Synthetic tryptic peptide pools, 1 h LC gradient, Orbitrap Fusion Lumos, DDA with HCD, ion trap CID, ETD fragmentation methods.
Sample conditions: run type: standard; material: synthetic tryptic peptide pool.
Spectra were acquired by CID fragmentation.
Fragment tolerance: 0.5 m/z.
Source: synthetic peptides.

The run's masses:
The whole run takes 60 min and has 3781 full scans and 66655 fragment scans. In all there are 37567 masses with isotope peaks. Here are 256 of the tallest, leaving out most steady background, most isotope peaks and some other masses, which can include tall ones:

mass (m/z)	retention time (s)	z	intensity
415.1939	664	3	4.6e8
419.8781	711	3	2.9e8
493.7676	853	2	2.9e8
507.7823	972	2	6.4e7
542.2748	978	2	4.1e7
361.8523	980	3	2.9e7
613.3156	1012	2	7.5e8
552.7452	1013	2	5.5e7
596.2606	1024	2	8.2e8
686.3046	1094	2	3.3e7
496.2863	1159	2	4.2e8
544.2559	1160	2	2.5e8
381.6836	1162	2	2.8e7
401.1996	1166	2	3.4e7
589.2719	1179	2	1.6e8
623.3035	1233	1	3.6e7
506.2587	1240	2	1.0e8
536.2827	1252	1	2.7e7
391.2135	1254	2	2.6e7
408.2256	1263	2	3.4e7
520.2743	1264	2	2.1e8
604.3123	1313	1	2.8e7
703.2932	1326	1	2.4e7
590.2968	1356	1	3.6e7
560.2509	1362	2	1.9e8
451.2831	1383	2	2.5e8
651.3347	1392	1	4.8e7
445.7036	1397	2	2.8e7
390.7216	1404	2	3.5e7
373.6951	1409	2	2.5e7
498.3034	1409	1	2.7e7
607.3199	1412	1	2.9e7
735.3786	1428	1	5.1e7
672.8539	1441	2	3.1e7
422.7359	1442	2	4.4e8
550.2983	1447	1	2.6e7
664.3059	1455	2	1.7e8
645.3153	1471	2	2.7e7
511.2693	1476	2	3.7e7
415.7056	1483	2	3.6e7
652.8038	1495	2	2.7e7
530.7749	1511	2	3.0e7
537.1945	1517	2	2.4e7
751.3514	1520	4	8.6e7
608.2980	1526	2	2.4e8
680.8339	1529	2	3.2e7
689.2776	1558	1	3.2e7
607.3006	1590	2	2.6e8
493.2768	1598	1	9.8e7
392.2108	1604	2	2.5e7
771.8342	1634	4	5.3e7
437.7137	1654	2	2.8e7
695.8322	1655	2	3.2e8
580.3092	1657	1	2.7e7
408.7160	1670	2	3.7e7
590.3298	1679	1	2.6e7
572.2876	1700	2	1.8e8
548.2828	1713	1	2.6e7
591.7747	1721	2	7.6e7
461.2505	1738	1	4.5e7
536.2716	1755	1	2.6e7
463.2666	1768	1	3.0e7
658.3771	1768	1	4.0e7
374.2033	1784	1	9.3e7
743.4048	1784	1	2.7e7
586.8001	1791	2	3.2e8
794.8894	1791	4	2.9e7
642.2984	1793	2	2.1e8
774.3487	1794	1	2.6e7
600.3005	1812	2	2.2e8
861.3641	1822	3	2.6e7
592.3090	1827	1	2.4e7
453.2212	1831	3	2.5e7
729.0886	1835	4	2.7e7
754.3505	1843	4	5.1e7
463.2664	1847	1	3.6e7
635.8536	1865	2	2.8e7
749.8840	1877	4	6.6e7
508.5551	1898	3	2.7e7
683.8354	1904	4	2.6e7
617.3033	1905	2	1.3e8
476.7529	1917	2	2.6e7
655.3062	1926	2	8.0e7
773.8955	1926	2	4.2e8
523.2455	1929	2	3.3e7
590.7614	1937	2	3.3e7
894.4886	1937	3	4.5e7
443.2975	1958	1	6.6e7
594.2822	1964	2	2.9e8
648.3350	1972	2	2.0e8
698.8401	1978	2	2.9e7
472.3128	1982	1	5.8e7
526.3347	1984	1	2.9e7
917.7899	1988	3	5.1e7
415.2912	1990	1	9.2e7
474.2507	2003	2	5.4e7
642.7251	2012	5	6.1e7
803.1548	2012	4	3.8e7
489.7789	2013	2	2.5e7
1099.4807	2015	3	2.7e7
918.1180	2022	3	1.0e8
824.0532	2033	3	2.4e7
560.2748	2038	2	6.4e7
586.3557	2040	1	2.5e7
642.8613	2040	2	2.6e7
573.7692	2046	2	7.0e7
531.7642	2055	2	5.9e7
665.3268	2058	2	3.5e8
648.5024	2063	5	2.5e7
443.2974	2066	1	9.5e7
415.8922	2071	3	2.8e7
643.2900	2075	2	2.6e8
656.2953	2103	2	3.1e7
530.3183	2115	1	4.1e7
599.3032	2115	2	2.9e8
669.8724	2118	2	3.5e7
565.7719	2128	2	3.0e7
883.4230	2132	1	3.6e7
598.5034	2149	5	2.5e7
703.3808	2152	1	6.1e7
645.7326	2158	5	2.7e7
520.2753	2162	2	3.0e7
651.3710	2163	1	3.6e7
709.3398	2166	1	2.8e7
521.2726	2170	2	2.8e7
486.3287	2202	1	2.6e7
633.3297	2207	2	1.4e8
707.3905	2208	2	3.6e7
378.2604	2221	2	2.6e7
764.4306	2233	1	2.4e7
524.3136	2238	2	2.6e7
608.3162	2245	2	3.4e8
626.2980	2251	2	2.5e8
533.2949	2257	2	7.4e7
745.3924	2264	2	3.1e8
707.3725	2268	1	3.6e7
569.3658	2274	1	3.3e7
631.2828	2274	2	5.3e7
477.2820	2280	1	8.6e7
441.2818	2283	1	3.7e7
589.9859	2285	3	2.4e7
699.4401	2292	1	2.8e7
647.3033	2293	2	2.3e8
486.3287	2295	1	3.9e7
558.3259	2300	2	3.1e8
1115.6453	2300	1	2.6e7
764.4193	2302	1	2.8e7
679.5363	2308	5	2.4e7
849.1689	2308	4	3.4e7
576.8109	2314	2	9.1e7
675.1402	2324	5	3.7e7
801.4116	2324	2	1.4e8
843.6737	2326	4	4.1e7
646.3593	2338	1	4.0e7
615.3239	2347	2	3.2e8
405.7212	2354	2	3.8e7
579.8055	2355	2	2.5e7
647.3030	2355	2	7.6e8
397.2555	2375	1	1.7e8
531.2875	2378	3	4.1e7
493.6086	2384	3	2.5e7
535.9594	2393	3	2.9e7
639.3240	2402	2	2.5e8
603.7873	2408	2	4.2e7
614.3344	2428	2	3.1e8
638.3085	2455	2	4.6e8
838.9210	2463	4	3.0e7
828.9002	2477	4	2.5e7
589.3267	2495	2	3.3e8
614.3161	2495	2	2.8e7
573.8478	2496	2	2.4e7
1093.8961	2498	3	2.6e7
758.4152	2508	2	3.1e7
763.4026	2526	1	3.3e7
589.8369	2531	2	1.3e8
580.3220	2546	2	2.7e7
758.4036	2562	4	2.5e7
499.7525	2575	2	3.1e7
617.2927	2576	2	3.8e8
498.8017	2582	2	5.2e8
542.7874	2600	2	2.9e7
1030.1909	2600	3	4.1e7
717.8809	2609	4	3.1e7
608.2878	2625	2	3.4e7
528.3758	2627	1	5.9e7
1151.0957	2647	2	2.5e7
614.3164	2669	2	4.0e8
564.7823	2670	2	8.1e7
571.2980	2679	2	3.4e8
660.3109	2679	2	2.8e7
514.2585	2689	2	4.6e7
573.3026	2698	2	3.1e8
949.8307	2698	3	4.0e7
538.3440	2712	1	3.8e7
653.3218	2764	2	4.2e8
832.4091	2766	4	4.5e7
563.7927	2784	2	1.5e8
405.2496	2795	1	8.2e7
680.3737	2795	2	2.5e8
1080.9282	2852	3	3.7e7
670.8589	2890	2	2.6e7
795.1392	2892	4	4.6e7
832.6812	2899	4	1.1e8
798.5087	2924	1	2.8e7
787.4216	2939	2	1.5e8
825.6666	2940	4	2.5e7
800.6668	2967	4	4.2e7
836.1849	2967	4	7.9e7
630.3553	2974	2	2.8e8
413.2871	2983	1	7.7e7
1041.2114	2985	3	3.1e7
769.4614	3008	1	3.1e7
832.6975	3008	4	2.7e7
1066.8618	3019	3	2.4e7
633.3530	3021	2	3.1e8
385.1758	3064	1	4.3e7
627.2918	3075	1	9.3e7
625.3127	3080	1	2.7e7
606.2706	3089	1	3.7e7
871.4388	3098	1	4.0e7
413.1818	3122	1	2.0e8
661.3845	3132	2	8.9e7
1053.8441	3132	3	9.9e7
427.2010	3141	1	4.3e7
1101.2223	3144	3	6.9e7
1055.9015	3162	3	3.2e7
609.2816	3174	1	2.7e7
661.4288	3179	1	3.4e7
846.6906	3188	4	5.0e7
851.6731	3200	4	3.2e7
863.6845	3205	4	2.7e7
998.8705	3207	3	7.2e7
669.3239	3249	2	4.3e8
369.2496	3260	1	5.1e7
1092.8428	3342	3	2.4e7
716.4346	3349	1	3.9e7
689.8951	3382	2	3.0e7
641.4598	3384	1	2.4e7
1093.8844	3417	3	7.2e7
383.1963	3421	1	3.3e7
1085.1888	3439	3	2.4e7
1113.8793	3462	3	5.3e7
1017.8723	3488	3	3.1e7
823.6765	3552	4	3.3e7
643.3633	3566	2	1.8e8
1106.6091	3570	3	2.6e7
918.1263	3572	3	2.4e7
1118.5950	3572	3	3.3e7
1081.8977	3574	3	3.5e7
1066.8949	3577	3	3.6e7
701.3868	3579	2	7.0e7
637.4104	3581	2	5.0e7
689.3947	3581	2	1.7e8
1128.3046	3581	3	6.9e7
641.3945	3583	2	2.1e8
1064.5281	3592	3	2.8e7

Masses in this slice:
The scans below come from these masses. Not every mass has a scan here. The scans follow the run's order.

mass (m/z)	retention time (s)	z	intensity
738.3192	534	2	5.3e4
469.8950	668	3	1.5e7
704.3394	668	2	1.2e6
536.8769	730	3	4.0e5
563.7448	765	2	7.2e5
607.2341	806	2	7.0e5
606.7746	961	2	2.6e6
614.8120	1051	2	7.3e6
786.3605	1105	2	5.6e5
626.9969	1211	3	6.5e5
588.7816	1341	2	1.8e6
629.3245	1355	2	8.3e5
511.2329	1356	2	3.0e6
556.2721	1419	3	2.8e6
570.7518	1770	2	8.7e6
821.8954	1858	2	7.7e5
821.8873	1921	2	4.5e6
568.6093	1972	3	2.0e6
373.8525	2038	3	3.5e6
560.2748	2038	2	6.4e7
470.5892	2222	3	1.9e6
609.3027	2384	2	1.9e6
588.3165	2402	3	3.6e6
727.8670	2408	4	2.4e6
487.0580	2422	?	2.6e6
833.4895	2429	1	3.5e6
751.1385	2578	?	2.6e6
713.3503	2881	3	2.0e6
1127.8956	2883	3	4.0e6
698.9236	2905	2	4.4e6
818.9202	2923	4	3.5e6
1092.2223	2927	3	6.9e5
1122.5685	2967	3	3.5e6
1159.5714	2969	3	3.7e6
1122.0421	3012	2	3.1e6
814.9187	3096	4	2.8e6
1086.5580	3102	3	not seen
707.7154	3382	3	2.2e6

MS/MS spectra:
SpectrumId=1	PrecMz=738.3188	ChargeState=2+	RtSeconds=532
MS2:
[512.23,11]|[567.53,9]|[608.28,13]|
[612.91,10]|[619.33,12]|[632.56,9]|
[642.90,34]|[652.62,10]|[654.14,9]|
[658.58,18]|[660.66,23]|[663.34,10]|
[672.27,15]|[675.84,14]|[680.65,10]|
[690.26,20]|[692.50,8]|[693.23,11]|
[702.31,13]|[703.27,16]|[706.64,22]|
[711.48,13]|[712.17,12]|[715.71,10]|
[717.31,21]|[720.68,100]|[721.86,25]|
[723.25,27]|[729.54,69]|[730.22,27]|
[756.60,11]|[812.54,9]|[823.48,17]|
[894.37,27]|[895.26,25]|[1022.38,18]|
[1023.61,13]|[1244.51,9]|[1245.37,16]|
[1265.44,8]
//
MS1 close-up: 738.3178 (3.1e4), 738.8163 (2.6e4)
Top candidate: PNNQQATNTC[Carbamidomethyl]DGR
Certainty: 0.99
Marked peaks: 729.54 is prec-H2O^2, 894.37 is y8, 1022.38 is y9, 823.48 is y7, 608.28 is y5, 1244.51 is b11

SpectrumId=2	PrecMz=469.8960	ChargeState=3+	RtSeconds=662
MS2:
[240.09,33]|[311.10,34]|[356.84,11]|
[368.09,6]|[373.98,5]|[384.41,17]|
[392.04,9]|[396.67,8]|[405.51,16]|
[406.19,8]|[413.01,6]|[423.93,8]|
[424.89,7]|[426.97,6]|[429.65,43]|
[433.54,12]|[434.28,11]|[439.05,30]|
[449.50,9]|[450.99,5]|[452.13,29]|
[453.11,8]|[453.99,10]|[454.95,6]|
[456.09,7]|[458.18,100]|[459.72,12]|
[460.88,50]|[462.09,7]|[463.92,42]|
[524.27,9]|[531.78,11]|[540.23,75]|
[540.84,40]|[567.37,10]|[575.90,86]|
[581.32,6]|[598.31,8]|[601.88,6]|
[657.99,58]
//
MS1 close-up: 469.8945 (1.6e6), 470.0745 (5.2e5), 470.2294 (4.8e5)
Top candidate: EQAGRGPNQSHGIG
Certainty: 0.90
Marked peaks: 575.90 is y12^2, 540.23 is y11^2, 657.99 is b13-H2O^2, 460.88 is b9-H2O^2, 463.92 is prec-H2O^3, 311.10 is b3-H2O, 240.09 is b2-H2O, 452.13 is y5-H2O, 384.41 is y12^3, 405.51 is y8^2 or b8^2, 433.54 is y9^2, 356.84 is y7^2, 524.27 is b5-H2O, 453.11 is y5-H2O+i, 598.31 is y6, 368.09 is b4-H2O

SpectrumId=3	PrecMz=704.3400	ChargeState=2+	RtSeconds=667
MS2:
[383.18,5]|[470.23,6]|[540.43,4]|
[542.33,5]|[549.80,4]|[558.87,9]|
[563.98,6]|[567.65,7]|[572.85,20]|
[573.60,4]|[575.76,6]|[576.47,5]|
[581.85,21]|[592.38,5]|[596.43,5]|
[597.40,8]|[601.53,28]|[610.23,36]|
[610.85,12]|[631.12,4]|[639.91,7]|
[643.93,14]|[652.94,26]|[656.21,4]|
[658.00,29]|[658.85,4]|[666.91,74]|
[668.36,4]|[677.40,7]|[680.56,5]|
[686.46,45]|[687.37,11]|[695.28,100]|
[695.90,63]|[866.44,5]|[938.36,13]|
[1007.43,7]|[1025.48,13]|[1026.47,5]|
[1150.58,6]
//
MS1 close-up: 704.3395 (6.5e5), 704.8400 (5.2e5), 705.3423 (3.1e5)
Top candidate: EQAGRGPNQSHGIG
Certainty: 0.99
Marked peaks: 695.28 is prec-H2O^2, 666.91 is b13^2, 610.23 is b12^2, 658.00 is b13-H2O^2, 581.85 is b11^2, 572.85 is b11-H2O^2, 1025.48 is b10, 938.36 is b9, 639.91 is y13^2, 1007.43 is b10-H2O, 1150.58 is y12, 470.23 is y5, 575.76 is y12^2, 866.44 is y9, 383.18 is y4, 542.33 is b5, 1026.47 is b10+i, 668.36 is a7, 540.43 is y11^2

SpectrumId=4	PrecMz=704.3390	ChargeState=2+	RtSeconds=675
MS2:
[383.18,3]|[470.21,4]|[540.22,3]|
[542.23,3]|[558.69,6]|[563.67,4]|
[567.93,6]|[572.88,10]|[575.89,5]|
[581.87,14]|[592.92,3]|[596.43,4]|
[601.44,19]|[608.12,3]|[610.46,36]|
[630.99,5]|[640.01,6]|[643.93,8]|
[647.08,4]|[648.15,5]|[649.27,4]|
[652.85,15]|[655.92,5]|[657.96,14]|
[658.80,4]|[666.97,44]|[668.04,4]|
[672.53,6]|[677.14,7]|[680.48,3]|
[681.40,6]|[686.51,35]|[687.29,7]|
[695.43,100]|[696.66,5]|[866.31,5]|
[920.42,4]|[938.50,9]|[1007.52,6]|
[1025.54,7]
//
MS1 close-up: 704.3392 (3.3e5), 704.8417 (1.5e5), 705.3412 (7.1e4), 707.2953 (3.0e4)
Same precursor as scan 3 and at about the same time. Shared peaks include scan 3's b10, b11^2, b12^2, b13^2, y4, y5, y12^2 and y13^2.
Top candidate: EQAGRGPNQSHGIG
Certainty: 0.99
Marked peaks: 695.43 is prec-H2O^2, 666.97 is b13^2, 610.46 is b12^2, 601.44 is b12-H2O^2, 657.96 is b13-H2O^2, 581.87 is b11^2, 572.88 is b11-H2O^2, 938.50 is b9, 1025.54 is b10, 1007.52 is b10-H2O, 640.01 is y13^2, 575.89 is y12^2, 470.21 is y5, 920.42 is b9-H2O, 383.18 is y4, 542.23 is b5

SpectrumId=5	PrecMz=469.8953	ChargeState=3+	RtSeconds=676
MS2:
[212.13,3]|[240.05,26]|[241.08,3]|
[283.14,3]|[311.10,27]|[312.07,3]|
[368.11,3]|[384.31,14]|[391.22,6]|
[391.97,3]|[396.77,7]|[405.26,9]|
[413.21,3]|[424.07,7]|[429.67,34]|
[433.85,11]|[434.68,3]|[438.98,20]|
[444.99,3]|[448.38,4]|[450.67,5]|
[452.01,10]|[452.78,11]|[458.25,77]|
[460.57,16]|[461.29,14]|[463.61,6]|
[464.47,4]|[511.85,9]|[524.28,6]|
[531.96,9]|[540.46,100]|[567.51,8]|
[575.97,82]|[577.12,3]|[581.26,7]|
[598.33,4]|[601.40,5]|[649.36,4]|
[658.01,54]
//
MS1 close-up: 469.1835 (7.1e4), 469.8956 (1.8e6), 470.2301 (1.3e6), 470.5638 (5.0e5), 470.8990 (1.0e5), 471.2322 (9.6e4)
Same precursor as scan 2 and at about the same time. Recurring here: that scan's y6, y9^2, y11^2, y12^2 and y12^3.
Top candidate: EQAGRGPNQSHGIG
Certainty: 0.90
Marked peaks: 540.46 is y11^2, 575.97 is y12^2, 658.01 is b13-H2O^2, 311.10 is b3-H2O, 240.05 is b2-H2O, 384.31 is y12^3, 433.85 is y9^2, 511.85 is y10^2, 405.26 is y8^2, 524.28 is b5-H2O, 598.33 is y6, 368.11 is b4-H2O

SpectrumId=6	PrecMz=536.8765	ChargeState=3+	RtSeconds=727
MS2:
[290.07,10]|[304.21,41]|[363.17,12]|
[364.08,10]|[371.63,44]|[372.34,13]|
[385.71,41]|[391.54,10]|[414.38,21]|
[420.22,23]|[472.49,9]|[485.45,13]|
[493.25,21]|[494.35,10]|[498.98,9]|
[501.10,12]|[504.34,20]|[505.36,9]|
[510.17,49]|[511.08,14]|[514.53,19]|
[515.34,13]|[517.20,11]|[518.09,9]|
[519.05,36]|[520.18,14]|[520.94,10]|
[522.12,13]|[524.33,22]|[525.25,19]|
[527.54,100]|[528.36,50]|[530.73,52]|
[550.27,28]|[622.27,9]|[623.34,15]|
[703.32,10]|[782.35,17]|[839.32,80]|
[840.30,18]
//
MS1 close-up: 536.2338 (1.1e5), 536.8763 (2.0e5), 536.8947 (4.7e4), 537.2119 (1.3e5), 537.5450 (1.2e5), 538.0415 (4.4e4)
Top candidate: HSGNNPYGC[Carbamidomethyl]EEC[Carbamidomethyl]GK
Certainty: 0.99
Marked peaks: 839.32 is y7, 510.17 is b5, 385.71 is b7^2, 304.21 is b6^2, 420.22 is y7^2, 493.25 is y4, 414.38 is b8^2, 840.30 is y7+i, 782.35 is y6, 623.34 is b11^2, 511.08 is b5+i, 703.32 is b12^2, 622.27 is y5

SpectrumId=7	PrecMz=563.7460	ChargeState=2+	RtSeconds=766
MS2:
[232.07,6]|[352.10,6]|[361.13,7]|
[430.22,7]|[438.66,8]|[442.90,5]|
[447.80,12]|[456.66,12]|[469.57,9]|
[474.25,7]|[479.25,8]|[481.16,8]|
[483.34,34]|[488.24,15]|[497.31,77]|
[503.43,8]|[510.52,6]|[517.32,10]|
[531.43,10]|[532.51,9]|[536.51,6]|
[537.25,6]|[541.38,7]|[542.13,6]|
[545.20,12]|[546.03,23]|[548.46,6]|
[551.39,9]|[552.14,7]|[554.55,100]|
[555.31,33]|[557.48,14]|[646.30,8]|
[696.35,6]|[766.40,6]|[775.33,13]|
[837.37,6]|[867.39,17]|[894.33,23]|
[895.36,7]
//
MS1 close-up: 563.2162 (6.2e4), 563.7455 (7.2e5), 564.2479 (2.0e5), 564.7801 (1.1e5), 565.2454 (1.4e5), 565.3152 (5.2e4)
Top candidate: C[Carbamidomethyl]VTKC[Carbamidomethyl]TSGVD
Certainty: 0.99
Marked peaks: 554.55 is prec-H2O^2, 497.31 is b9^2, 894.33 is b8, 867.39 is y8, 447.80 is b8^2, 895.36 is b8+i, 361.13 is b3, 232.07 is a2, 837.37 is b7, 766.40 is y7

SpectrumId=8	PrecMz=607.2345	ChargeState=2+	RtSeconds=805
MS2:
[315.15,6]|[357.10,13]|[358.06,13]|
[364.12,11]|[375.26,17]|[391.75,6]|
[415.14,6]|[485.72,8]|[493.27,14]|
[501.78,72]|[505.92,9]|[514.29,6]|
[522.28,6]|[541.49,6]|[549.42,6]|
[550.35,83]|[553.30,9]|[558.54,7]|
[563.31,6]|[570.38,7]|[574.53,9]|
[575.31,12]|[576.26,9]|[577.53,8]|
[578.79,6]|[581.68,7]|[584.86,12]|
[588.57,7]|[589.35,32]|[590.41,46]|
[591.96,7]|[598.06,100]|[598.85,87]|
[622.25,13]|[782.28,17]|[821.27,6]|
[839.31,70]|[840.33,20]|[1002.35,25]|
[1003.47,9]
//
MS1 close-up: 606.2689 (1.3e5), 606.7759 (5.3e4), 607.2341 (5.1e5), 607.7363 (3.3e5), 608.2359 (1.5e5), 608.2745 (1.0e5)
Against scan 6, the neutral mass is about 395.15 Da lighter. The peaks in common include scan 6's y4, y5, y6 and y7.
Top candidate: NPYGC[Carbamidomethyl]EEC[Carbamidomethyl]GK
Certainty: 0.99
Marked peaks: 598.06 is prec-H2O^2, 550.35 is y9^2, 501.78 is y8^2, 839.31 is y7, 1002.35 is y8, 840.33 is y7+i, 782.28 is y6, 375.26 is b3, 493.27 is y4, 622.25 is y5, 357.10 is b3-H2O, 364.12 is y3, 1003.47 is y8+i, 391.75 is y6^2, 415.14 is b4-NH3, 821.27 is y7-H2O

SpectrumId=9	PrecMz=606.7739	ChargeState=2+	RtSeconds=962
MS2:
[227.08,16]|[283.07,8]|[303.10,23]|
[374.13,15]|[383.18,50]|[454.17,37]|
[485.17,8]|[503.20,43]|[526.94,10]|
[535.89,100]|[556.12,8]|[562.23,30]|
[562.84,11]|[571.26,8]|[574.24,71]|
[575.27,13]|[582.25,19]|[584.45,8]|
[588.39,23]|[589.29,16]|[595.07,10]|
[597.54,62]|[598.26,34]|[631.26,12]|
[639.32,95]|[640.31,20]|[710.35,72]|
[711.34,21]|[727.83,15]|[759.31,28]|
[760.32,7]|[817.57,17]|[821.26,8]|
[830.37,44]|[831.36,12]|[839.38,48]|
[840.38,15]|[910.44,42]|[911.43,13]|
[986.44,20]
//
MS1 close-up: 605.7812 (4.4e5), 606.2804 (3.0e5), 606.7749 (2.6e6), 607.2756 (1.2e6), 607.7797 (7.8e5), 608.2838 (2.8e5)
Top candidate: AAC[Carbamidomethyl]AEAGQAGVHA
Certainty: 0.99
Marked peaks: 535.89 is y11^2, 639.32 is y7, 710.35 is y8, 574.24 is b6, 597.54 is prec-H2O^2, 383.18 is y4, 839.38 is y9, 830.37 is b9, 503.20 is b5, 910.44 is y10, 454.17 is y5, 562.23 is b12^2 or y12-H2O^2, 759.31 is b8, 303.10 is b3, 711.34 is y8+i, 986.44 is b11, 640.31 is y7+i, 582.25 is y6, 227.08 is y2, 840.38 is y9+i, 374.13 is b4, 911.43 is y10+i, 575.27 is b6+i, 631.26 is b7, 831.36 is b9+i, 571.26 is y12^2, 485.17 is b5-H2O, 556.12 is b6-H2O, 760.32 is b8+i

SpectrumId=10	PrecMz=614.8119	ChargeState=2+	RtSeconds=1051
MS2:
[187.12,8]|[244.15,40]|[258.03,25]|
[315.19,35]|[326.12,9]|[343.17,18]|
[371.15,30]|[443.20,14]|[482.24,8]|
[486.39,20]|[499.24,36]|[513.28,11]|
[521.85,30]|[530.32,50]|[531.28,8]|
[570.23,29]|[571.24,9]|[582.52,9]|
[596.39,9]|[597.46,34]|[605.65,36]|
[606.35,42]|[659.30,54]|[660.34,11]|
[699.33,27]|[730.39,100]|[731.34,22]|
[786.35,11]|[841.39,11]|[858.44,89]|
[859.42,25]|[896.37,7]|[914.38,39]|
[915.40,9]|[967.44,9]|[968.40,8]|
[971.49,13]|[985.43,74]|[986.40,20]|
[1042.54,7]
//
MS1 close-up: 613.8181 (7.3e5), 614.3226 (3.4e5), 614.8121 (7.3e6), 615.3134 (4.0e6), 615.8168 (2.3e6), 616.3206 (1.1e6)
Top candidate: GEALQAESQAPK
Certainty: 0.99
Marked peaks: 730.39 is y7, 858.44 is y8, 985.43 is b10, 659.30 is y6, 530.32 is y5, 244.15 is y2, 914.38 is b9, 499.24 is b5, 605.65 is prec-H2O^2, 315.19 is y3, 521.85 is y10^2, 371.15 is b4, 570.23 is b6, 699.33 is b7, 258.03 is b3, 859.42 is y8+i, 731.34 is y7+i, 486.39 is y9^2, 986.40 is b10+i, 343.17 is a4, 443.20 is y4, 971.49 is y9, 513.28 is y5-NH3, 841.39 is y8-NH3, 660.34 is y6+i, 786.35 is b8, 915.40 is b9+i, 967.44 is b10-H2O, 571.24 is b6+i, 482.24 is b5-NH3, 531.28 is y5+i, 187.12 is b2, 896.37 is b9-H2O, 1042.54 is y10

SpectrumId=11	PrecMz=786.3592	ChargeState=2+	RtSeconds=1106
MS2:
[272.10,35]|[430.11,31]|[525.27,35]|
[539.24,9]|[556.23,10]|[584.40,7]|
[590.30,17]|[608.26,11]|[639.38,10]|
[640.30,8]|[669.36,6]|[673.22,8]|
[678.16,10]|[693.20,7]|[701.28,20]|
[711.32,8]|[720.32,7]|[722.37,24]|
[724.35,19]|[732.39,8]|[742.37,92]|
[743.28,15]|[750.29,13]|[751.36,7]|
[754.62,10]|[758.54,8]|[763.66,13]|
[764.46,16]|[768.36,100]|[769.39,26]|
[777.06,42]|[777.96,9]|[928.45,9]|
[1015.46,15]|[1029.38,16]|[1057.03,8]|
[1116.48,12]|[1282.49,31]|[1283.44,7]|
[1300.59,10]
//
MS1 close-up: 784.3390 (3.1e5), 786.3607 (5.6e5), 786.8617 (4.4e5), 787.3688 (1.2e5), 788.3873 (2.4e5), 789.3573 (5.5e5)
Top candidate: EPTQTSC[Carbamidomethyl]ENPGVPR
Certainty: 0.99
Marked peaks: 768.36 is y7, 777.06 is prec-H2O^2, 525.27 is y5, 272.10 is y2, 1282.49 is b12-H2O, 769.39 is y7+i, 1029.38 is b9-H2O, 1015.46 is y9, 750.29 is y7-H2O, 1116.48 is y10, 639.38 is y6, 1300.59 is b12, 928.45 is y8, 539.24 is b5-H2O, 673.22 is y12^2

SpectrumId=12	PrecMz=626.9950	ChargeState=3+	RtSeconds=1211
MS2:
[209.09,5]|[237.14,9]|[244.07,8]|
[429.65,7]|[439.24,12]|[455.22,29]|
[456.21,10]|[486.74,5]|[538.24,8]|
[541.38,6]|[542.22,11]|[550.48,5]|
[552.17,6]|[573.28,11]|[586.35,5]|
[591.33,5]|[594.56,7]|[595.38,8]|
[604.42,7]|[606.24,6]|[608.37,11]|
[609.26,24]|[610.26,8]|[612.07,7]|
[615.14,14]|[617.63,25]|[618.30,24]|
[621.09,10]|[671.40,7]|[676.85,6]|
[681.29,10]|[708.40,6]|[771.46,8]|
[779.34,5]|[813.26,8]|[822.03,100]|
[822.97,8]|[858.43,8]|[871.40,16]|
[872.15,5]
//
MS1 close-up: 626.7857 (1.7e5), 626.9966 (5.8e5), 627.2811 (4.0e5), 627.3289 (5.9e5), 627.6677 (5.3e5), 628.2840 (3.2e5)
Top candidate: HVTSLGLAQNPENQSRK
Certainty: 0.99
Marked peaks: 822.03 is y15^2, 871.40 is y16^2, 621.09 is prec-H2O^3, 681.29 is b13^2, 237.14 is b2, 858.43 is y7, 771.46 is y14^2, 538.24 is b5, 595.38 is b6, 671.40 is y12^2, 708.40 is b7, 779.34 is b8, 586.35 is y10^2, 486.74 is y8^2, 209.09 is a2

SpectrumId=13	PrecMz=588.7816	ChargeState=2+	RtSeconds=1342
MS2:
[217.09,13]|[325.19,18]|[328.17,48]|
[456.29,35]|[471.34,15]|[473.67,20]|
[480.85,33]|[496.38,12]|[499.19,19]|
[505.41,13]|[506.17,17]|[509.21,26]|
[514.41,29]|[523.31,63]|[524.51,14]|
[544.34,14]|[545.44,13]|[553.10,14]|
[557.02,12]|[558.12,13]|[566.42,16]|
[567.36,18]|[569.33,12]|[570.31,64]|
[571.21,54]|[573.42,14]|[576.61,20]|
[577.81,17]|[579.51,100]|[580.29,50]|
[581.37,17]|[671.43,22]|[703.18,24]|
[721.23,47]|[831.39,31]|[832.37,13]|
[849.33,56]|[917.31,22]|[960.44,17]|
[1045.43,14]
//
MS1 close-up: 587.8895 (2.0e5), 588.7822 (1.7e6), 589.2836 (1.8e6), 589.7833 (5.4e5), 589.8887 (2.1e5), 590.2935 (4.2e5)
Top candidate: SEEC[Carbamidomethyl]SQKPVL
Certainty: 0.99
Marked peaks: 579.51 is prec-H2O^2, 523.31 is b9^2, 849.33 is b7, 328.17 is y3, 721.23 is b6, 456.29 is y4, 480.85 is y8^2, 831.39 is y7, 703.18 is b6-H2O, 671.43 is y6, 473.67 is b8^2, 567.36 is y5-NH3, 960.44 is y8, 506.17 is b4, 1045.43 is b9, 217.09 is b2, 832.37 is y7+i

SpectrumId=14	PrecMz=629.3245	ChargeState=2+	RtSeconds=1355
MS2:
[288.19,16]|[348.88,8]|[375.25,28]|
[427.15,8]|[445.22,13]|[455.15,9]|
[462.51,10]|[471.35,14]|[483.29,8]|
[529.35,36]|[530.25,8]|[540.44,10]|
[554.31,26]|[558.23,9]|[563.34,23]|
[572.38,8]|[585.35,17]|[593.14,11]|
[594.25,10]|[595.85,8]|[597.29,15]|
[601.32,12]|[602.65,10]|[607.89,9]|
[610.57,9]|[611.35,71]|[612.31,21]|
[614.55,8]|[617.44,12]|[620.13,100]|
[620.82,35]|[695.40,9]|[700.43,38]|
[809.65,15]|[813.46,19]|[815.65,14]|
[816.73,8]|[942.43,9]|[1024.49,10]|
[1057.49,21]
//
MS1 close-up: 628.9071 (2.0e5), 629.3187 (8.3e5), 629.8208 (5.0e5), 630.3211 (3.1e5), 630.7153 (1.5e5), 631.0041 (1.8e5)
Top candidate: SLDEIHTEVSK
Certainty: 0.90
Marked peaks: 620.13 is prec-H2O^2, 700.43 is y6, 529.35 is y9^2, 563.34 is y5, 1057.49 is y9, 813.46 is y7, 288.19 is a3, 445.22 is b4, 1024.49 is b9, 558.23 is b5, 695.40 is b6, 942.43 is y8, 427.15 is b4-H2O

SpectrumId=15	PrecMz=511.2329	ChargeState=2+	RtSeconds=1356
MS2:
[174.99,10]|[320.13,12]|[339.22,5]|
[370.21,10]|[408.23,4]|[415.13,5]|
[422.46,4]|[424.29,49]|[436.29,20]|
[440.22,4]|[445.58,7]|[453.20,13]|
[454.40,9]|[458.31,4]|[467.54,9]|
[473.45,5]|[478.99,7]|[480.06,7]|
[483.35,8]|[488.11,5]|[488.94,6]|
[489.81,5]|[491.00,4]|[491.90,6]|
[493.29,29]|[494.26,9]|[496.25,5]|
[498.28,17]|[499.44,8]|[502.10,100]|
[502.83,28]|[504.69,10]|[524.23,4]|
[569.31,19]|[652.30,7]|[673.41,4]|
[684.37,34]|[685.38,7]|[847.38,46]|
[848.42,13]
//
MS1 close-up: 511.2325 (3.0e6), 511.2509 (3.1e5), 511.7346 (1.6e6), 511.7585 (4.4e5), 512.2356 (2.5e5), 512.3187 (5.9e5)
Top candidate: SSYDAQTHL
Certainty: 0.99
Marked peaks: 502.10 is prec-H2O^2, 424.29 is y7^2, 847.38 is y7, 684.37 is y6, 569.31 is y5, 498.28 is y4, 848.42 is y7+i, 453.20 is b4, 320.13 is b3-H2O, 174.99 is b2, 370.21 is y3, 685.38 is y6+i, 652.30 is b6, 496.25 is a5, 524.23 is b5

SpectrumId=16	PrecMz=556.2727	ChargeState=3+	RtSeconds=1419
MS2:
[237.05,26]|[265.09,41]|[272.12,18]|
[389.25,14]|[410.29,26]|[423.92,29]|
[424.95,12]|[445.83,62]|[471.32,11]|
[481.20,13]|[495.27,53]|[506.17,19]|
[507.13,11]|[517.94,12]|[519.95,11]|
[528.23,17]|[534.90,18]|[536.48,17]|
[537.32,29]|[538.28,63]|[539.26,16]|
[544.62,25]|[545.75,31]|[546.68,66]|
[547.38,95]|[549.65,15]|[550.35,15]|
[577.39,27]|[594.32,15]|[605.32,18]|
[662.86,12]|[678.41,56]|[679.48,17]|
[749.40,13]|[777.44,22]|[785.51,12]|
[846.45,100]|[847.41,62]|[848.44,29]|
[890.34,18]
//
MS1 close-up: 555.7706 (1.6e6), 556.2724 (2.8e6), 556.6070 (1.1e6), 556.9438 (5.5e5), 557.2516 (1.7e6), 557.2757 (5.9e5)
Top candidate: PHDEDPQAVTYAPVK
Certainty: 0.99
Marked peaks: 445.83 is b8^2, 678.41 is y6, 495.27 is b9^2, 545.75 is b10^2, 577.39 is y5, 410.29 is b7^2, 777.44 is y7, 890.34 is b8, 679.48 is y6+i, 550.35 is prec-H2O^3, 389.25 is y7^2, 662.86 is b12^2, 785.51 is y14^2

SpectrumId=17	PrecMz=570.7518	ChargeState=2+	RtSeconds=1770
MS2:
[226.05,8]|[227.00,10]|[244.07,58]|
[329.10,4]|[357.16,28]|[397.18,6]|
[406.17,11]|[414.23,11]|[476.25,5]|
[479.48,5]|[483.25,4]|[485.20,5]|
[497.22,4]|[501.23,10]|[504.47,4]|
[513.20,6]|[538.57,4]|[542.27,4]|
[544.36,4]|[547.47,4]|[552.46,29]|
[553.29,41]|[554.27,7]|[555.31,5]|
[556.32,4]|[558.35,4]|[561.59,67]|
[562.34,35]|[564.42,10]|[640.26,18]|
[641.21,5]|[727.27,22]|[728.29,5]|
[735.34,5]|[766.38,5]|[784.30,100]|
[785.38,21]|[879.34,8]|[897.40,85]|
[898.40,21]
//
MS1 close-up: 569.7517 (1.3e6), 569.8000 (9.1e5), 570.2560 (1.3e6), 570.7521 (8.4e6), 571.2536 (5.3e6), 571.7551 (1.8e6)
Top candidate: DQLGSSFYSH
Certainty: 0.99
Marked peaks: 784.30 is y7, 897.40 is y8, 561.59 is prec-H2O^2, 244.07 is b2, 553.29 is y4, 357.16 is b3, 727.27 is y6, 898.40 is b8, 785.38 is y7+i, 640.26 is y5, 406.17 is y3, 414.23 is b4, 501.23 is b5, 227.00 is b2-NH3, 226.05 is b2-H2O, 879.34 is y8-H2O, 554.27 is y4+i, 397.18 is b4-NH3, 513.20 is y9^2, 735.34 is b7, 641.21 is y5+i, 728.29 is y6+i, 766.38 is y7-H2O, 329.10 is a3, 483.25 is b5-H2O

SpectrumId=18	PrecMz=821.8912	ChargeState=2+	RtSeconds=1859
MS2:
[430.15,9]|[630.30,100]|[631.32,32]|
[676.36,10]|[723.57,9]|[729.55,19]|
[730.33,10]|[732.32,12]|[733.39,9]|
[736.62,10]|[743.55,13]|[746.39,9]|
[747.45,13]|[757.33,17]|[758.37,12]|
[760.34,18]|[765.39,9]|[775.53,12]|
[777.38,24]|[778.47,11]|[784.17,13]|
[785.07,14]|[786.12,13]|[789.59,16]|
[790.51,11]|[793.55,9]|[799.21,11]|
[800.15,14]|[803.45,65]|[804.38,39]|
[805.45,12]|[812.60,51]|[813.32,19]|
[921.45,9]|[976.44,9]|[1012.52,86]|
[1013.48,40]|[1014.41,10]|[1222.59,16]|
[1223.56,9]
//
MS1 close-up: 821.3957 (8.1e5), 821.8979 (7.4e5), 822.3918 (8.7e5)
Top candidate: GHILSGTSC[Carbamidomethyl]VPLGQC[Carbamidomethyl]G
Certainty: 0.85
Marked peaks: 1012.52 is b10, 812.60 is prec-H2O^2, 1013.48 is b10+i, 1222.59 is y12 or b12, 793.55 is y15^2

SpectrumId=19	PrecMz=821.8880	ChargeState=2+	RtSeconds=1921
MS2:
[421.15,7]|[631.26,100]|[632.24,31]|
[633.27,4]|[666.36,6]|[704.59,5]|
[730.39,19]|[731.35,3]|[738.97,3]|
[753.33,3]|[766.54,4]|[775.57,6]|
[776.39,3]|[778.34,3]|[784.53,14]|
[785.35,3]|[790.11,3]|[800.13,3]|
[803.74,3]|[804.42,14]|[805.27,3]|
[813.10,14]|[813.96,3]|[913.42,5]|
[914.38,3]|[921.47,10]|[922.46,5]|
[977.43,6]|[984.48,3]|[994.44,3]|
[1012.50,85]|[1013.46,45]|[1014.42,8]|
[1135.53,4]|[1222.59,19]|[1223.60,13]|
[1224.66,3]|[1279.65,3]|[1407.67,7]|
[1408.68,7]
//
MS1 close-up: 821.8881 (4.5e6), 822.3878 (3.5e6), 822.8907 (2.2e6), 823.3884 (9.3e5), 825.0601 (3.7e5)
Top candidate: GHILSGTSC[Carbamidomethyl]VPLGQC[Carbamidomethyl]G
Certainty: 0.99
Marked peaks: 631.26 is y6, 1012.50 is b10, 1013.46 is b10+i, 632.24 is y6+i, 730.39 is y7, 1222.59 is b12 or y12, 784.53 is b15^2 or y15-H2O^2, 813.10 is prec-H2O^2, 1407.67 is b14, 1408.68 is b14+i, 421.15 is y4, 666.36 is b7, 977.43 is y9, 913.42 is b9, 1135.53 is y11, 753.33 is b8, 731.35 is y7+i, 984.48 is a10, 994.44 is b10-H2O, 1279.65 is b13, 914.38 is b9+i

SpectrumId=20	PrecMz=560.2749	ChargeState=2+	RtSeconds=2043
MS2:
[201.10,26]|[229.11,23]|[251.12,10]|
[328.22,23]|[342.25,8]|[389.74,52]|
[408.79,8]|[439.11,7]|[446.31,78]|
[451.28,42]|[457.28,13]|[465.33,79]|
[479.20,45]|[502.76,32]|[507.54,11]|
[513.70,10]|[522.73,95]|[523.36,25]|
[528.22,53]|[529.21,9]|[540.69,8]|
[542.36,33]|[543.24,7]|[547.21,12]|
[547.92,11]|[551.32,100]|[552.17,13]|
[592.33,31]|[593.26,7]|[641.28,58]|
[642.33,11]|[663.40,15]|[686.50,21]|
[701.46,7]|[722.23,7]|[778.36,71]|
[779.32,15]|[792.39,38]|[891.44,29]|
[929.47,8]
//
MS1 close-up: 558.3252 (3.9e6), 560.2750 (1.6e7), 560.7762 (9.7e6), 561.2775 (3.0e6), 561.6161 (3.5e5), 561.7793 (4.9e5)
Top candidate: DILHLAEHDG
Certainty: 0.99
Marked peaks: 551.32 is prec-H2O^2, 522.73 is b9^2, 465.33 is b8^2, 446.31 is y8^2, 778.36 is y7, 641.28 is y6, 528.22 is y5, 389.74 is y7^2, 479.20 is b4, 451.28 is a4, 792.39 is b7, 502.76 is y9^2, 592.33 is b5, 891.44 is y8, 201.10 is a2, 229.11 is b2, 328.22 is y3, 663.40 is b6, 779.32 is y7+i, 457.28 is y4, 642.33 is y6+i, 529.21 is y5+i, 342.25 is b3, 929.47 is b8, 593.26 is b5+i, 439.11 is y4-H2O

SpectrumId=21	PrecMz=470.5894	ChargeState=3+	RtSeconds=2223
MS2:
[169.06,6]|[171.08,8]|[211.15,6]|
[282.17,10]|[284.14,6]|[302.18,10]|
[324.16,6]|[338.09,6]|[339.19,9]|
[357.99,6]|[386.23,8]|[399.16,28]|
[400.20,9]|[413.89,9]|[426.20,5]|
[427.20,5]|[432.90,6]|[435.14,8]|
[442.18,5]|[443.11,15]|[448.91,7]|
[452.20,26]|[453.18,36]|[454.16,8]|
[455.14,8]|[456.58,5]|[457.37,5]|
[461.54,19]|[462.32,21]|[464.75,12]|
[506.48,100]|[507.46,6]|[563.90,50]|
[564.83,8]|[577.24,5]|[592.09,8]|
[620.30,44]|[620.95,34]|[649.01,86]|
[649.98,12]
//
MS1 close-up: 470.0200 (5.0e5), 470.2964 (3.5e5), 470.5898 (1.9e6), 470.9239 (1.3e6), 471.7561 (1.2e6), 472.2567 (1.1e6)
Top candidate: LGLDPAEHAAFLR
Certainty: 0.99
Marked peaks: 506.48 is y9^2 or y4, 649.01 is y12^2, 563.90 is y10^2, 620.30 is y11^2, 453.18 is b9^2, 399.16 is b4, 464.75 is prec-H2O^3, 282.17 is y7^3, 400.20 is b4+i, 435.14 is y3, 171.08 is b2, 577.24 is y5

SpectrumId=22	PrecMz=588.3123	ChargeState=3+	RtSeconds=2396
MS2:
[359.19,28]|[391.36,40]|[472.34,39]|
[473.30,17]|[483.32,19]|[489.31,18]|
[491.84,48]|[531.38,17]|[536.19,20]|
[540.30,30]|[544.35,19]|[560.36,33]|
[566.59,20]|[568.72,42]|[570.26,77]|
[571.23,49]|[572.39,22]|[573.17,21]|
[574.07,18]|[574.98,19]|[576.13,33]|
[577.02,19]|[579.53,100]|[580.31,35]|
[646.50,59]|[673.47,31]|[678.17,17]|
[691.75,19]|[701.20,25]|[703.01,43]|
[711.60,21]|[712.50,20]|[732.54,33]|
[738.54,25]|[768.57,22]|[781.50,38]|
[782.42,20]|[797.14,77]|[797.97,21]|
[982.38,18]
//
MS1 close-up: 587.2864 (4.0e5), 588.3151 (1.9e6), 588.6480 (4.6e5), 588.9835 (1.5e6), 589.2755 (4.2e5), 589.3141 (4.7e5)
Top candidate: GLEENAHC[Carbamidomethyl]APVLLALR
Certainty: 0.99
Marked peaks: 797.14 is y14^2, 646.50 is b12^2, 491.84 is b9^2, 703.01 is b13^2, 391.36 is y7^2, 472.34 is y4, 781.50 is y7, 732.54 is y13^2, 540.30 is b10^2, 359.19 is y3, 738.54 is b14^2, 782.42 is y7+i, 982.38 is b9, 531.38 is b10-H2O^2

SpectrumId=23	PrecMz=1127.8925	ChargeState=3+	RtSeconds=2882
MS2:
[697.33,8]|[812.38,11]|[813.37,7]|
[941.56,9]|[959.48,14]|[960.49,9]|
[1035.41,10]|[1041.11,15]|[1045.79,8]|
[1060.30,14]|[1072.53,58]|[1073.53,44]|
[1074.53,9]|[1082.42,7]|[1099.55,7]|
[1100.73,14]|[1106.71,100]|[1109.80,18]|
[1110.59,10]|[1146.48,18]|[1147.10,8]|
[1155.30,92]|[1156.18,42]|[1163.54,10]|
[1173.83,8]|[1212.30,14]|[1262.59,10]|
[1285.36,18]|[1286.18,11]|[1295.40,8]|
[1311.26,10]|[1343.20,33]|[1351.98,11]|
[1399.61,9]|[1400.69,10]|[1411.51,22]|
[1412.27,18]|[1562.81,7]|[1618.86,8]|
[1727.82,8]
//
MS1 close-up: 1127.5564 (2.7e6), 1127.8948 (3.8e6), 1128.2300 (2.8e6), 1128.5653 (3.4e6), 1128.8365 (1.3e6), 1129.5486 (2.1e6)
Top candidate: FLGELHDFIPGTSGYLAYHVQNEINM[Oxidation]SAIK with an M+1 precursor
Certainty: 0.80
Marked peaks: 1106.71 is y20^2, 1155.30 is y21^2, 1072.53 is b9, 1073.53 is b9+i, 1411.51 is y25^2, 1146.48 is y10-NH3, 1285.36 is y23^2, 1109.80 is b20^2, 1041.11 is y28^3 or b28^3, 1060.30 is b19^2, 959.48 is b8, 1100.73 is b20-H2O^2, 812.38 is b7, 1351.98 is b24^2, 1163.54 is y10, 1035.41 is y9, 1262.59 is y11, 1399.61 is y12, 960.49 is b8+i, 1295.40 is b23^2, 1173.83 is b21^2, 697.33 is b6, 1562.81 is y13, 813.37 is b7+i

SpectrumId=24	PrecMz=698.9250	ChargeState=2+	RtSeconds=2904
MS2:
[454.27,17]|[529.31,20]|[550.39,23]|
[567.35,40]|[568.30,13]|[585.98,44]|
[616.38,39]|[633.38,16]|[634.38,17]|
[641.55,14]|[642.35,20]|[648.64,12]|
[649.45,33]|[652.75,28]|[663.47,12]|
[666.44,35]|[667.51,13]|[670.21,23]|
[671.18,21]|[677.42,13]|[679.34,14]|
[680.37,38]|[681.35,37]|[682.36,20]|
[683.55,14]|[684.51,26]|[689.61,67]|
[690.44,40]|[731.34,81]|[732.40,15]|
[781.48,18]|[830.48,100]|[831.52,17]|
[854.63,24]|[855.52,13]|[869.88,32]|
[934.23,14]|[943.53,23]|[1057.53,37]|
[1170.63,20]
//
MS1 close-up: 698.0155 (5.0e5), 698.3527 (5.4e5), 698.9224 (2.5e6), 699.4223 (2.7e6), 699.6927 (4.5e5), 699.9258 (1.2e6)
Top candidate: LLLNLVDSPITAK
Certainty: 0.99
Marked peaks: 830.48 is y8, 731.34 is y7, 689.61 is prec-H2O^2, 585.98 is y11^2, 567.35 is b5, 616.38 is y6, 1057.53 is y10, 666.44 is b6, 649.45 is b6-NH3, 943.53 is y9, 550.39 is b5-NH3, 1170.63 is y11, 529.31 is y5, 642.35 is y12^2, 781.48 is b7, 831.52 is y8+i, 454.27 is b4, 732.40 is y7+i, 667.51 is b6+i, 568.30 is b5+i

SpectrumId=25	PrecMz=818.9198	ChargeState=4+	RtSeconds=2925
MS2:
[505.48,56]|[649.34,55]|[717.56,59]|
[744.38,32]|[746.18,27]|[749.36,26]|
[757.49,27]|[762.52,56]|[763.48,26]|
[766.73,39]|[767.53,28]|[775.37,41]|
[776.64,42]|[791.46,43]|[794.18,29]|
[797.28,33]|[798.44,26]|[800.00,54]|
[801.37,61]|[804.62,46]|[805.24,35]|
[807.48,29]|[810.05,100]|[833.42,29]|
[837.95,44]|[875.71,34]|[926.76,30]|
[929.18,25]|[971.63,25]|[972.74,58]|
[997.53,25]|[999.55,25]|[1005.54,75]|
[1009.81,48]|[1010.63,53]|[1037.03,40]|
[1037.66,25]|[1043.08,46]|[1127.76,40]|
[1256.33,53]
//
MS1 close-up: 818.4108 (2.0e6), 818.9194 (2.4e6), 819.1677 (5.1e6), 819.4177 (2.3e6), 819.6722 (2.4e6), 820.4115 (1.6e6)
Top candidate: HLLHLPGLGAPVEVVDM[Oxidation]GGTEDWALC[Carbamidomethyl]QTLK
Certainty: 0.90
Marked peaks: 1005.54 is b20^2 or b28^3, 717.56 is b14^2, 762.52 is y6, 505.48 is b10^2, 649.34 is y5, 1256.33 is b24^2, 1009.81 is b10, 1043.08 is b29^3, 837.95 is b24^3, 1127.76 is b22^2, 875.71 is b25^3, 926.76 is b18^2, 833.42 is y7, 763.48 is y6+i, 929.18 is b26^3, 971.63 is b27^3

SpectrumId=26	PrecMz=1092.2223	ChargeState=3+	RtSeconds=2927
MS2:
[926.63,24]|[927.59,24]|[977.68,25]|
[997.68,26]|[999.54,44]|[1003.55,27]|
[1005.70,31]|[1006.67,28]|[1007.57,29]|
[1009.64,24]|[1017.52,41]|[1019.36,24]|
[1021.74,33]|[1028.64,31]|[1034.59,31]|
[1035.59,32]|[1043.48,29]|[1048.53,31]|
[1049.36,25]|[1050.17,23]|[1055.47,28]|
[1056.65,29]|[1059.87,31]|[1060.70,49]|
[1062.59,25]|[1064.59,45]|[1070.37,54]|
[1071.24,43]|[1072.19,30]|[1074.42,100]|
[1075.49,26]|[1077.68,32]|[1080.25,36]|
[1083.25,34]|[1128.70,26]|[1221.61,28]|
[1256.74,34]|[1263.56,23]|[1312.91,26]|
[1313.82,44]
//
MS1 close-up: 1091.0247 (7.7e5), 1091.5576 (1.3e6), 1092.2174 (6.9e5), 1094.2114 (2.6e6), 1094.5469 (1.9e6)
Top candidate: HLLHLPGLGAPVEVVDM[Oxidation]GGTEDWALC[Carbamidomethyl]QTLK with an M+2 precursor
Certainty: 0.60
Marked peaks: 1070.37 is b21^2, 1005.70 is b20^2, 1034.59 is y18^2, 1312.91 is b25^2, 1019.36 is y8, 1009.64 is b10, 926.63 is b18^2, 1263.56 is y10

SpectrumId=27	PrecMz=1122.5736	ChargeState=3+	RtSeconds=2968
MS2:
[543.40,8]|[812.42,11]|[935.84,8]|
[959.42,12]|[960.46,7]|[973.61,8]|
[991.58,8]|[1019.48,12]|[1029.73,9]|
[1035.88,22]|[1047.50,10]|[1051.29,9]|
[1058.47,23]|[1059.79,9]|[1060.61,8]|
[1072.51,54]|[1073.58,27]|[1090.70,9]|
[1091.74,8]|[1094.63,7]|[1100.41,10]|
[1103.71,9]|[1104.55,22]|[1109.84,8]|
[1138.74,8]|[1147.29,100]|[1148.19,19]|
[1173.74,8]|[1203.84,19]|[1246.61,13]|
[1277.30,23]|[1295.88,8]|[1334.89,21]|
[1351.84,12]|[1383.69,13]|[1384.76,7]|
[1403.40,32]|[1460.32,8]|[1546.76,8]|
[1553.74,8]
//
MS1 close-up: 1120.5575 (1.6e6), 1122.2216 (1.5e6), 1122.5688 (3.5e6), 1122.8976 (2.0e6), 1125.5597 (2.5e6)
Top candidate: FLGELHDFIPGTSGYLAYHVQNEINMSAIK with an M+1 precursor
Certainty: 0.85
Marked peaks: 1147.29 is y21^2, 1072.51 is b9, 1403.40 is y25^2, 1073.58 is b9+i, 1277.30 is y23^2, 1035.88 is b28^3 or y28^3, 1334.89 is y24^2, 1203.84 is y22^2, 1246.61 is y11, 1383.69 is y12, 959.42 is b8, 1019.48 is y9, 1351.84 is b24^2, 812.42 is b7, 1059.79 is b19^2, 1546.76 is y13, 973.61 is y26^3, 935.84 is y25^3, 1173.74 is b21^2, 1553.74 is b28^2, 991.58 is b18^2, 1109.84 is b20^2, 960.46 is b8+i, 1384.76 is y12+i

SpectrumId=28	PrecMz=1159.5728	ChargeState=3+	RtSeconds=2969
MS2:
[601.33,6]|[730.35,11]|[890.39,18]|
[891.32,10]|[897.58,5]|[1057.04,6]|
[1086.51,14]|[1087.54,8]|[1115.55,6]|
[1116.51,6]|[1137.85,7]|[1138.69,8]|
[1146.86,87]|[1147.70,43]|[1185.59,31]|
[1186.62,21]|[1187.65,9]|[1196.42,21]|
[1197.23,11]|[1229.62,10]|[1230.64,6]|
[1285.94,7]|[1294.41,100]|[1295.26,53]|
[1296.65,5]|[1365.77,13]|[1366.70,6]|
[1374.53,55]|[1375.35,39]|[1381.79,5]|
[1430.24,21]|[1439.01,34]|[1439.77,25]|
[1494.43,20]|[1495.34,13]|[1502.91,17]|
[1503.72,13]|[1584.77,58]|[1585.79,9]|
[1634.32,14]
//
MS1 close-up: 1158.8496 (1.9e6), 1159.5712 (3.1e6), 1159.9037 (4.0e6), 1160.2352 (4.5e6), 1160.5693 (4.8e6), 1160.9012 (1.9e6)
Top candidate: PIVYQEC[Carbamidomethyl]PVVPSSQVYQC[Carbamidomethyl]INSC[Carbamidomethyl]LHLATWK
Certainty: 0.90
Marked peaks: 1294.41 is y22^2, 1146.86 is y19^2, 1584.77 is b14, 1374.53 is y23^2, 1439.01 is y24^2, 1185.59 is b10, 1430.24 is b24^2, 1186.62 is b10+i, 1196.42 is y20^2, 890.39 is b7, 1502.91 is y25^2, 1086.51 is b9, 730.35 is b6, 891.32 is b7+i, 1229.62 is y10, 1585.79 is b14+i, 1087.54 is b9+i, 1115.55 is y9, 1230.64 is y10+i, 1116.51 is y9+i, 897.58 is y14^2

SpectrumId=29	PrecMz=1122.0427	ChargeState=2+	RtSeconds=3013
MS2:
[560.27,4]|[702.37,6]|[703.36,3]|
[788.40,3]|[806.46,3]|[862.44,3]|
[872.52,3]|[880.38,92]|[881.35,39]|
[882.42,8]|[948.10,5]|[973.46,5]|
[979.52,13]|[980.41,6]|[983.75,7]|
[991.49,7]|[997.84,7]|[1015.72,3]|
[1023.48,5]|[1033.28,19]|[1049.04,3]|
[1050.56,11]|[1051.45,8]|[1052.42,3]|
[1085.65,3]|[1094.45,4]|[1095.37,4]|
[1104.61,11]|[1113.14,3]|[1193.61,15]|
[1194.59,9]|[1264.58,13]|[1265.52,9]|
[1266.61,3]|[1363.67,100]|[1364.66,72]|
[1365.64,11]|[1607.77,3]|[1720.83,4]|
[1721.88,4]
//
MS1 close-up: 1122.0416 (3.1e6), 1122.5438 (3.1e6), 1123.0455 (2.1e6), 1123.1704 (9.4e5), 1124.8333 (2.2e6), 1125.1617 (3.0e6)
Top candidate: VIEEHFGPNAVAVPFLSDAAC[Carbamidomethyl]
Certainty: 0.99
Marked peaks: 1363.67 is b13, 880.38 is y8, 1364.66 is b13+i, 881.35 is y8+i, 1033.28 is b20^2, 1193.61 is b11, 1264.58 is b12, 979.52 is y9, 1050.56 is y10, 1265.52 is b12+i, 1194.59 is b11+i, 1051.45 is y10+i, 980.41 is y9+i, 1023.48 is b9, 1720.83 is b16, 1721.88 is b16+i, 1094.45 is b10, 1113.14 is prec-H2O^2, 862.44 is y8-H2O, 1607.77 is b15

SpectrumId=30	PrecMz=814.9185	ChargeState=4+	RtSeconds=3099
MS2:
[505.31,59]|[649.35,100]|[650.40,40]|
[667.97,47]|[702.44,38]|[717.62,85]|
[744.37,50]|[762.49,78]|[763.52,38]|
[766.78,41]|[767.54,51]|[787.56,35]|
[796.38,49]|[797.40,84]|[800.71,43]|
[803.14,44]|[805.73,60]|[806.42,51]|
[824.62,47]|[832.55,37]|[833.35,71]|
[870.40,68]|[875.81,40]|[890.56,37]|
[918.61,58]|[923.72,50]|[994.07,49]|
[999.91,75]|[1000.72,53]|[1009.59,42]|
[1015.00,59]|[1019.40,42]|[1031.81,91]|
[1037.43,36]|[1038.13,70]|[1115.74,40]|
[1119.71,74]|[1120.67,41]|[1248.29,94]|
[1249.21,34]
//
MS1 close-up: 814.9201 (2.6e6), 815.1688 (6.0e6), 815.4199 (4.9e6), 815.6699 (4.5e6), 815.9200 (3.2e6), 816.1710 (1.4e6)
Against scan 25, the neutral mass is about 16.01 Da lighter. The peaks in common include that scan's b10, b10^2, b14^2, y5, y6 and y7. Shifted by that mass, divided by the ion's charge: that scan's b18^2 to 918.61, b22^2 to 1119.71, b24^2 to 1248.29.
Top candidate: HLLHLPGLGAPVEVVDMGGTEDWALC[Carbamidomethyl]QTLK
Certainty: 0.90
Marked peaks: 649.35 is y5, 1248.29 is b24^2, 717.62 is b14^2, 762.49 is y6, 1119.71 is b22^2, 833.35 is y7, 505.31 is b10^2, 918.61 is b18^2, 667.97 is b13^2, 824.62 is b16^2, 1019.40 is y8, 1009.59 is b10, 650.40 is y5+i, 763.52 is y6+i

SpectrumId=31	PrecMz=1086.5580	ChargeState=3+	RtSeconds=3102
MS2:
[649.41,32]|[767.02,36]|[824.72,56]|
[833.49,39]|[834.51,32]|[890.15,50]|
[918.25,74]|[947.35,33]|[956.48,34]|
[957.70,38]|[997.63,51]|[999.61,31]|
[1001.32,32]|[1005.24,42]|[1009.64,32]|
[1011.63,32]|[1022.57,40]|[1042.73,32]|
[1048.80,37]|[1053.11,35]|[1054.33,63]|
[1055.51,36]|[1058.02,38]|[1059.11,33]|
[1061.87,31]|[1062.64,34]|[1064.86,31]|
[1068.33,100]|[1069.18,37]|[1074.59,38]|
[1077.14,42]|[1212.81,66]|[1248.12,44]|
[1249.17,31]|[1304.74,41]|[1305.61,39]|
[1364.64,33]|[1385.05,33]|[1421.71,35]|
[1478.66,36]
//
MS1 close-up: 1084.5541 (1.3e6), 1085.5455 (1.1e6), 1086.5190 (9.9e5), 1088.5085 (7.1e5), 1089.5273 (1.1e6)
Top candidate: HLLHLPGLGAPVEVVDMGGTEDWALC[Carbamidomethyl]QTLK with an M+1 precursor
Certainty: 0.90
Marked peaks: 1212.81 is b23^2, 824.72 is b16^2, 997.63 is b20^2, 890.15 is b17^2, 1248.12 is b24^2, 1304.74 is b25^2, 833.49 is y7, 1478.66 is y13, 767.02 is b15^2, 1421.71 is y12, 1385.05 is b26^2, 947.35 is b19^2, 1364.64 is y11, 649.41 is y5, 1009.64 is b10

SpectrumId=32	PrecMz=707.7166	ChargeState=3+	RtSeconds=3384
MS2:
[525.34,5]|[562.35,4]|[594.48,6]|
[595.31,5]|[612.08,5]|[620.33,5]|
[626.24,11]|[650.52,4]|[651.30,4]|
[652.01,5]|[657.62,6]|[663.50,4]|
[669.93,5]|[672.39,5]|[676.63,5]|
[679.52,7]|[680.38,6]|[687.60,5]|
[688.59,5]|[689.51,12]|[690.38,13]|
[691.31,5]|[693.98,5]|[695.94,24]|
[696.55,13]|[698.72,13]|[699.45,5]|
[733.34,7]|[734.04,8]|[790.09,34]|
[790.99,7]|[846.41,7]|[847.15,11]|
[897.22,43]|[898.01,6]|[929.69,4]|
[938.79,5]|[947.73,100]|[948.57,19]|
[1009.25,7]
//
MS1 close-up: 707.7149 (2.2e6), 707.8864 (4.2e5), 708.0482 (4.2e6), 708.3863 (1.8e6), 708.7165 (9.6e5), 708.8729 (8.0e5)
Top candidate: NLTTIINEVGNDLDIAHLR
Certainty: 0.90
Marked peaks: 947.73 is y17^2, 897.22 is y16^2, 790.09 is y14^2, 690.38 is b13-H2O^2, 626.24 is y17-H2O^3, 733.34 is y13^2, 846.41 is y15^2, 562.35 is y10^2

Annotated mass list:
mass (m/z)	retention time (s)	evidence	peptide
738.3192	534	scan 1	PNNQQATNTC[Carbamidomethyl]DGR
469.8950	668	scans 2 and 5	EQAGRGPNQSHGIG
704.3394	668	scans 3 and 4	EQAGRGPNQSHGIG
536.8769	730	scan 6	HSGNNPYGC[Carbamidomethyl]EEC[Carbamidomethyl]GK
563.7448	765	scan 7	C[Carbamidomethyl]VTKC[Carbamidomethyl]TSGVD
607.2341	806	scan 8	NPYGC[Carbamidomethyl]EEC[Carbamidomethyl]GK
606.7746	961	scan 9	AAC[Carbamidomethyl]AEAGQAGVHA
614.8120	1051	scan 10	GEALQAESQAPK
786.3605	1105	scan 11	EPTQTSC[Carbamidomethyl]ENPGVPR
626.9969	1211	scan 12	HVTSLGLAQNPENQSRK
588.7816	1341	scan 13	SEEC[Carbamidomethyl]SQKPVL
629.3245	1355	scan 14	SLDEIHTEVSK
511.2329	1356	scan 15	SSYDAQTHL
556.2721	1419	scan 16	PHDEDPQAVTYAPVK
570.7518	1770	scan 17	DQLGSSFYSH
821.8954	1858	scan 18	GHILSGTSC[Carbamidomethyl]VPLGQC[Carbamidomethyl]G
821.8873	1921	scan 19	GHILSGTSC[Carbamidomethyl]VPLGQC[Carbamidomethyl]G
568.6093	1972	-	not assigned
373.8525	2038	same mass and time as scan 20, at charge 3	DILHLAEHDG
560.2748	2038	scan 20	DILHLAEHDG
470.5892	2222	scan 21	LGLDPAEHAAFLR
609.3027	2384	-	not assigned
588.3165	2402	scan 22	GLEENAHC[Carbamidomethyl]APVLLALR
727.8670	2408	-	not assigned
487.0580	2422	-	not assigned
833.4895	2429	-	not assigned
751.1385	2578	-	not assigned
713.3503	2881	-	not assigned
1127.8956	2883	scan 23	FLGELHDFIPGTSGYLAYHVQNEINM[Oxidation]SAIK with an M+1 precursor (uncertain)
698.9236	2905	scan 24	LLLNLVDSPITAK
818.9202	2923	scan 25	HLLHLPGLGAPVEVVDM[Oxidation]GGTEDWALC[Carbamidomethyl]QTLK
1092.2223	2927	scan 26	HLLHLPGLGAPVEVVDM[Oxidation]GGTEDWALC[Carbamidomethyl]QTLK with an M+2 precursor (uncertain)
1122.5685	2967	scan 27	FLGELHDFIPGTSGYLAYHVQNEINMSAIK with an M+1 precursor
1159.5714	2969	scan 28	PIVYQEC[Carbamidomethyl]PVVPSSQVYQC[Carbamidomethyl]INSC[Carbamidomethyl]LHLATWK
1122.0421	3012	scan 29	VIEEHFGPNAVAVPFLSDAAC[Carbamidomethyl]
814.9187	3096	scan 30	HLLHLPGLGAPVEVVDMGGTEDWALC[Carbamidomethyl]QTLK
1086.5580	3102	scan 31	HLLHLPGLGAPVEVVDMGGTEDWALC[Carbamidomethyl]QTLK with an M+1 precursor
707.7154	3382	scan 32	NLTTIINEVGNDLDIAHLR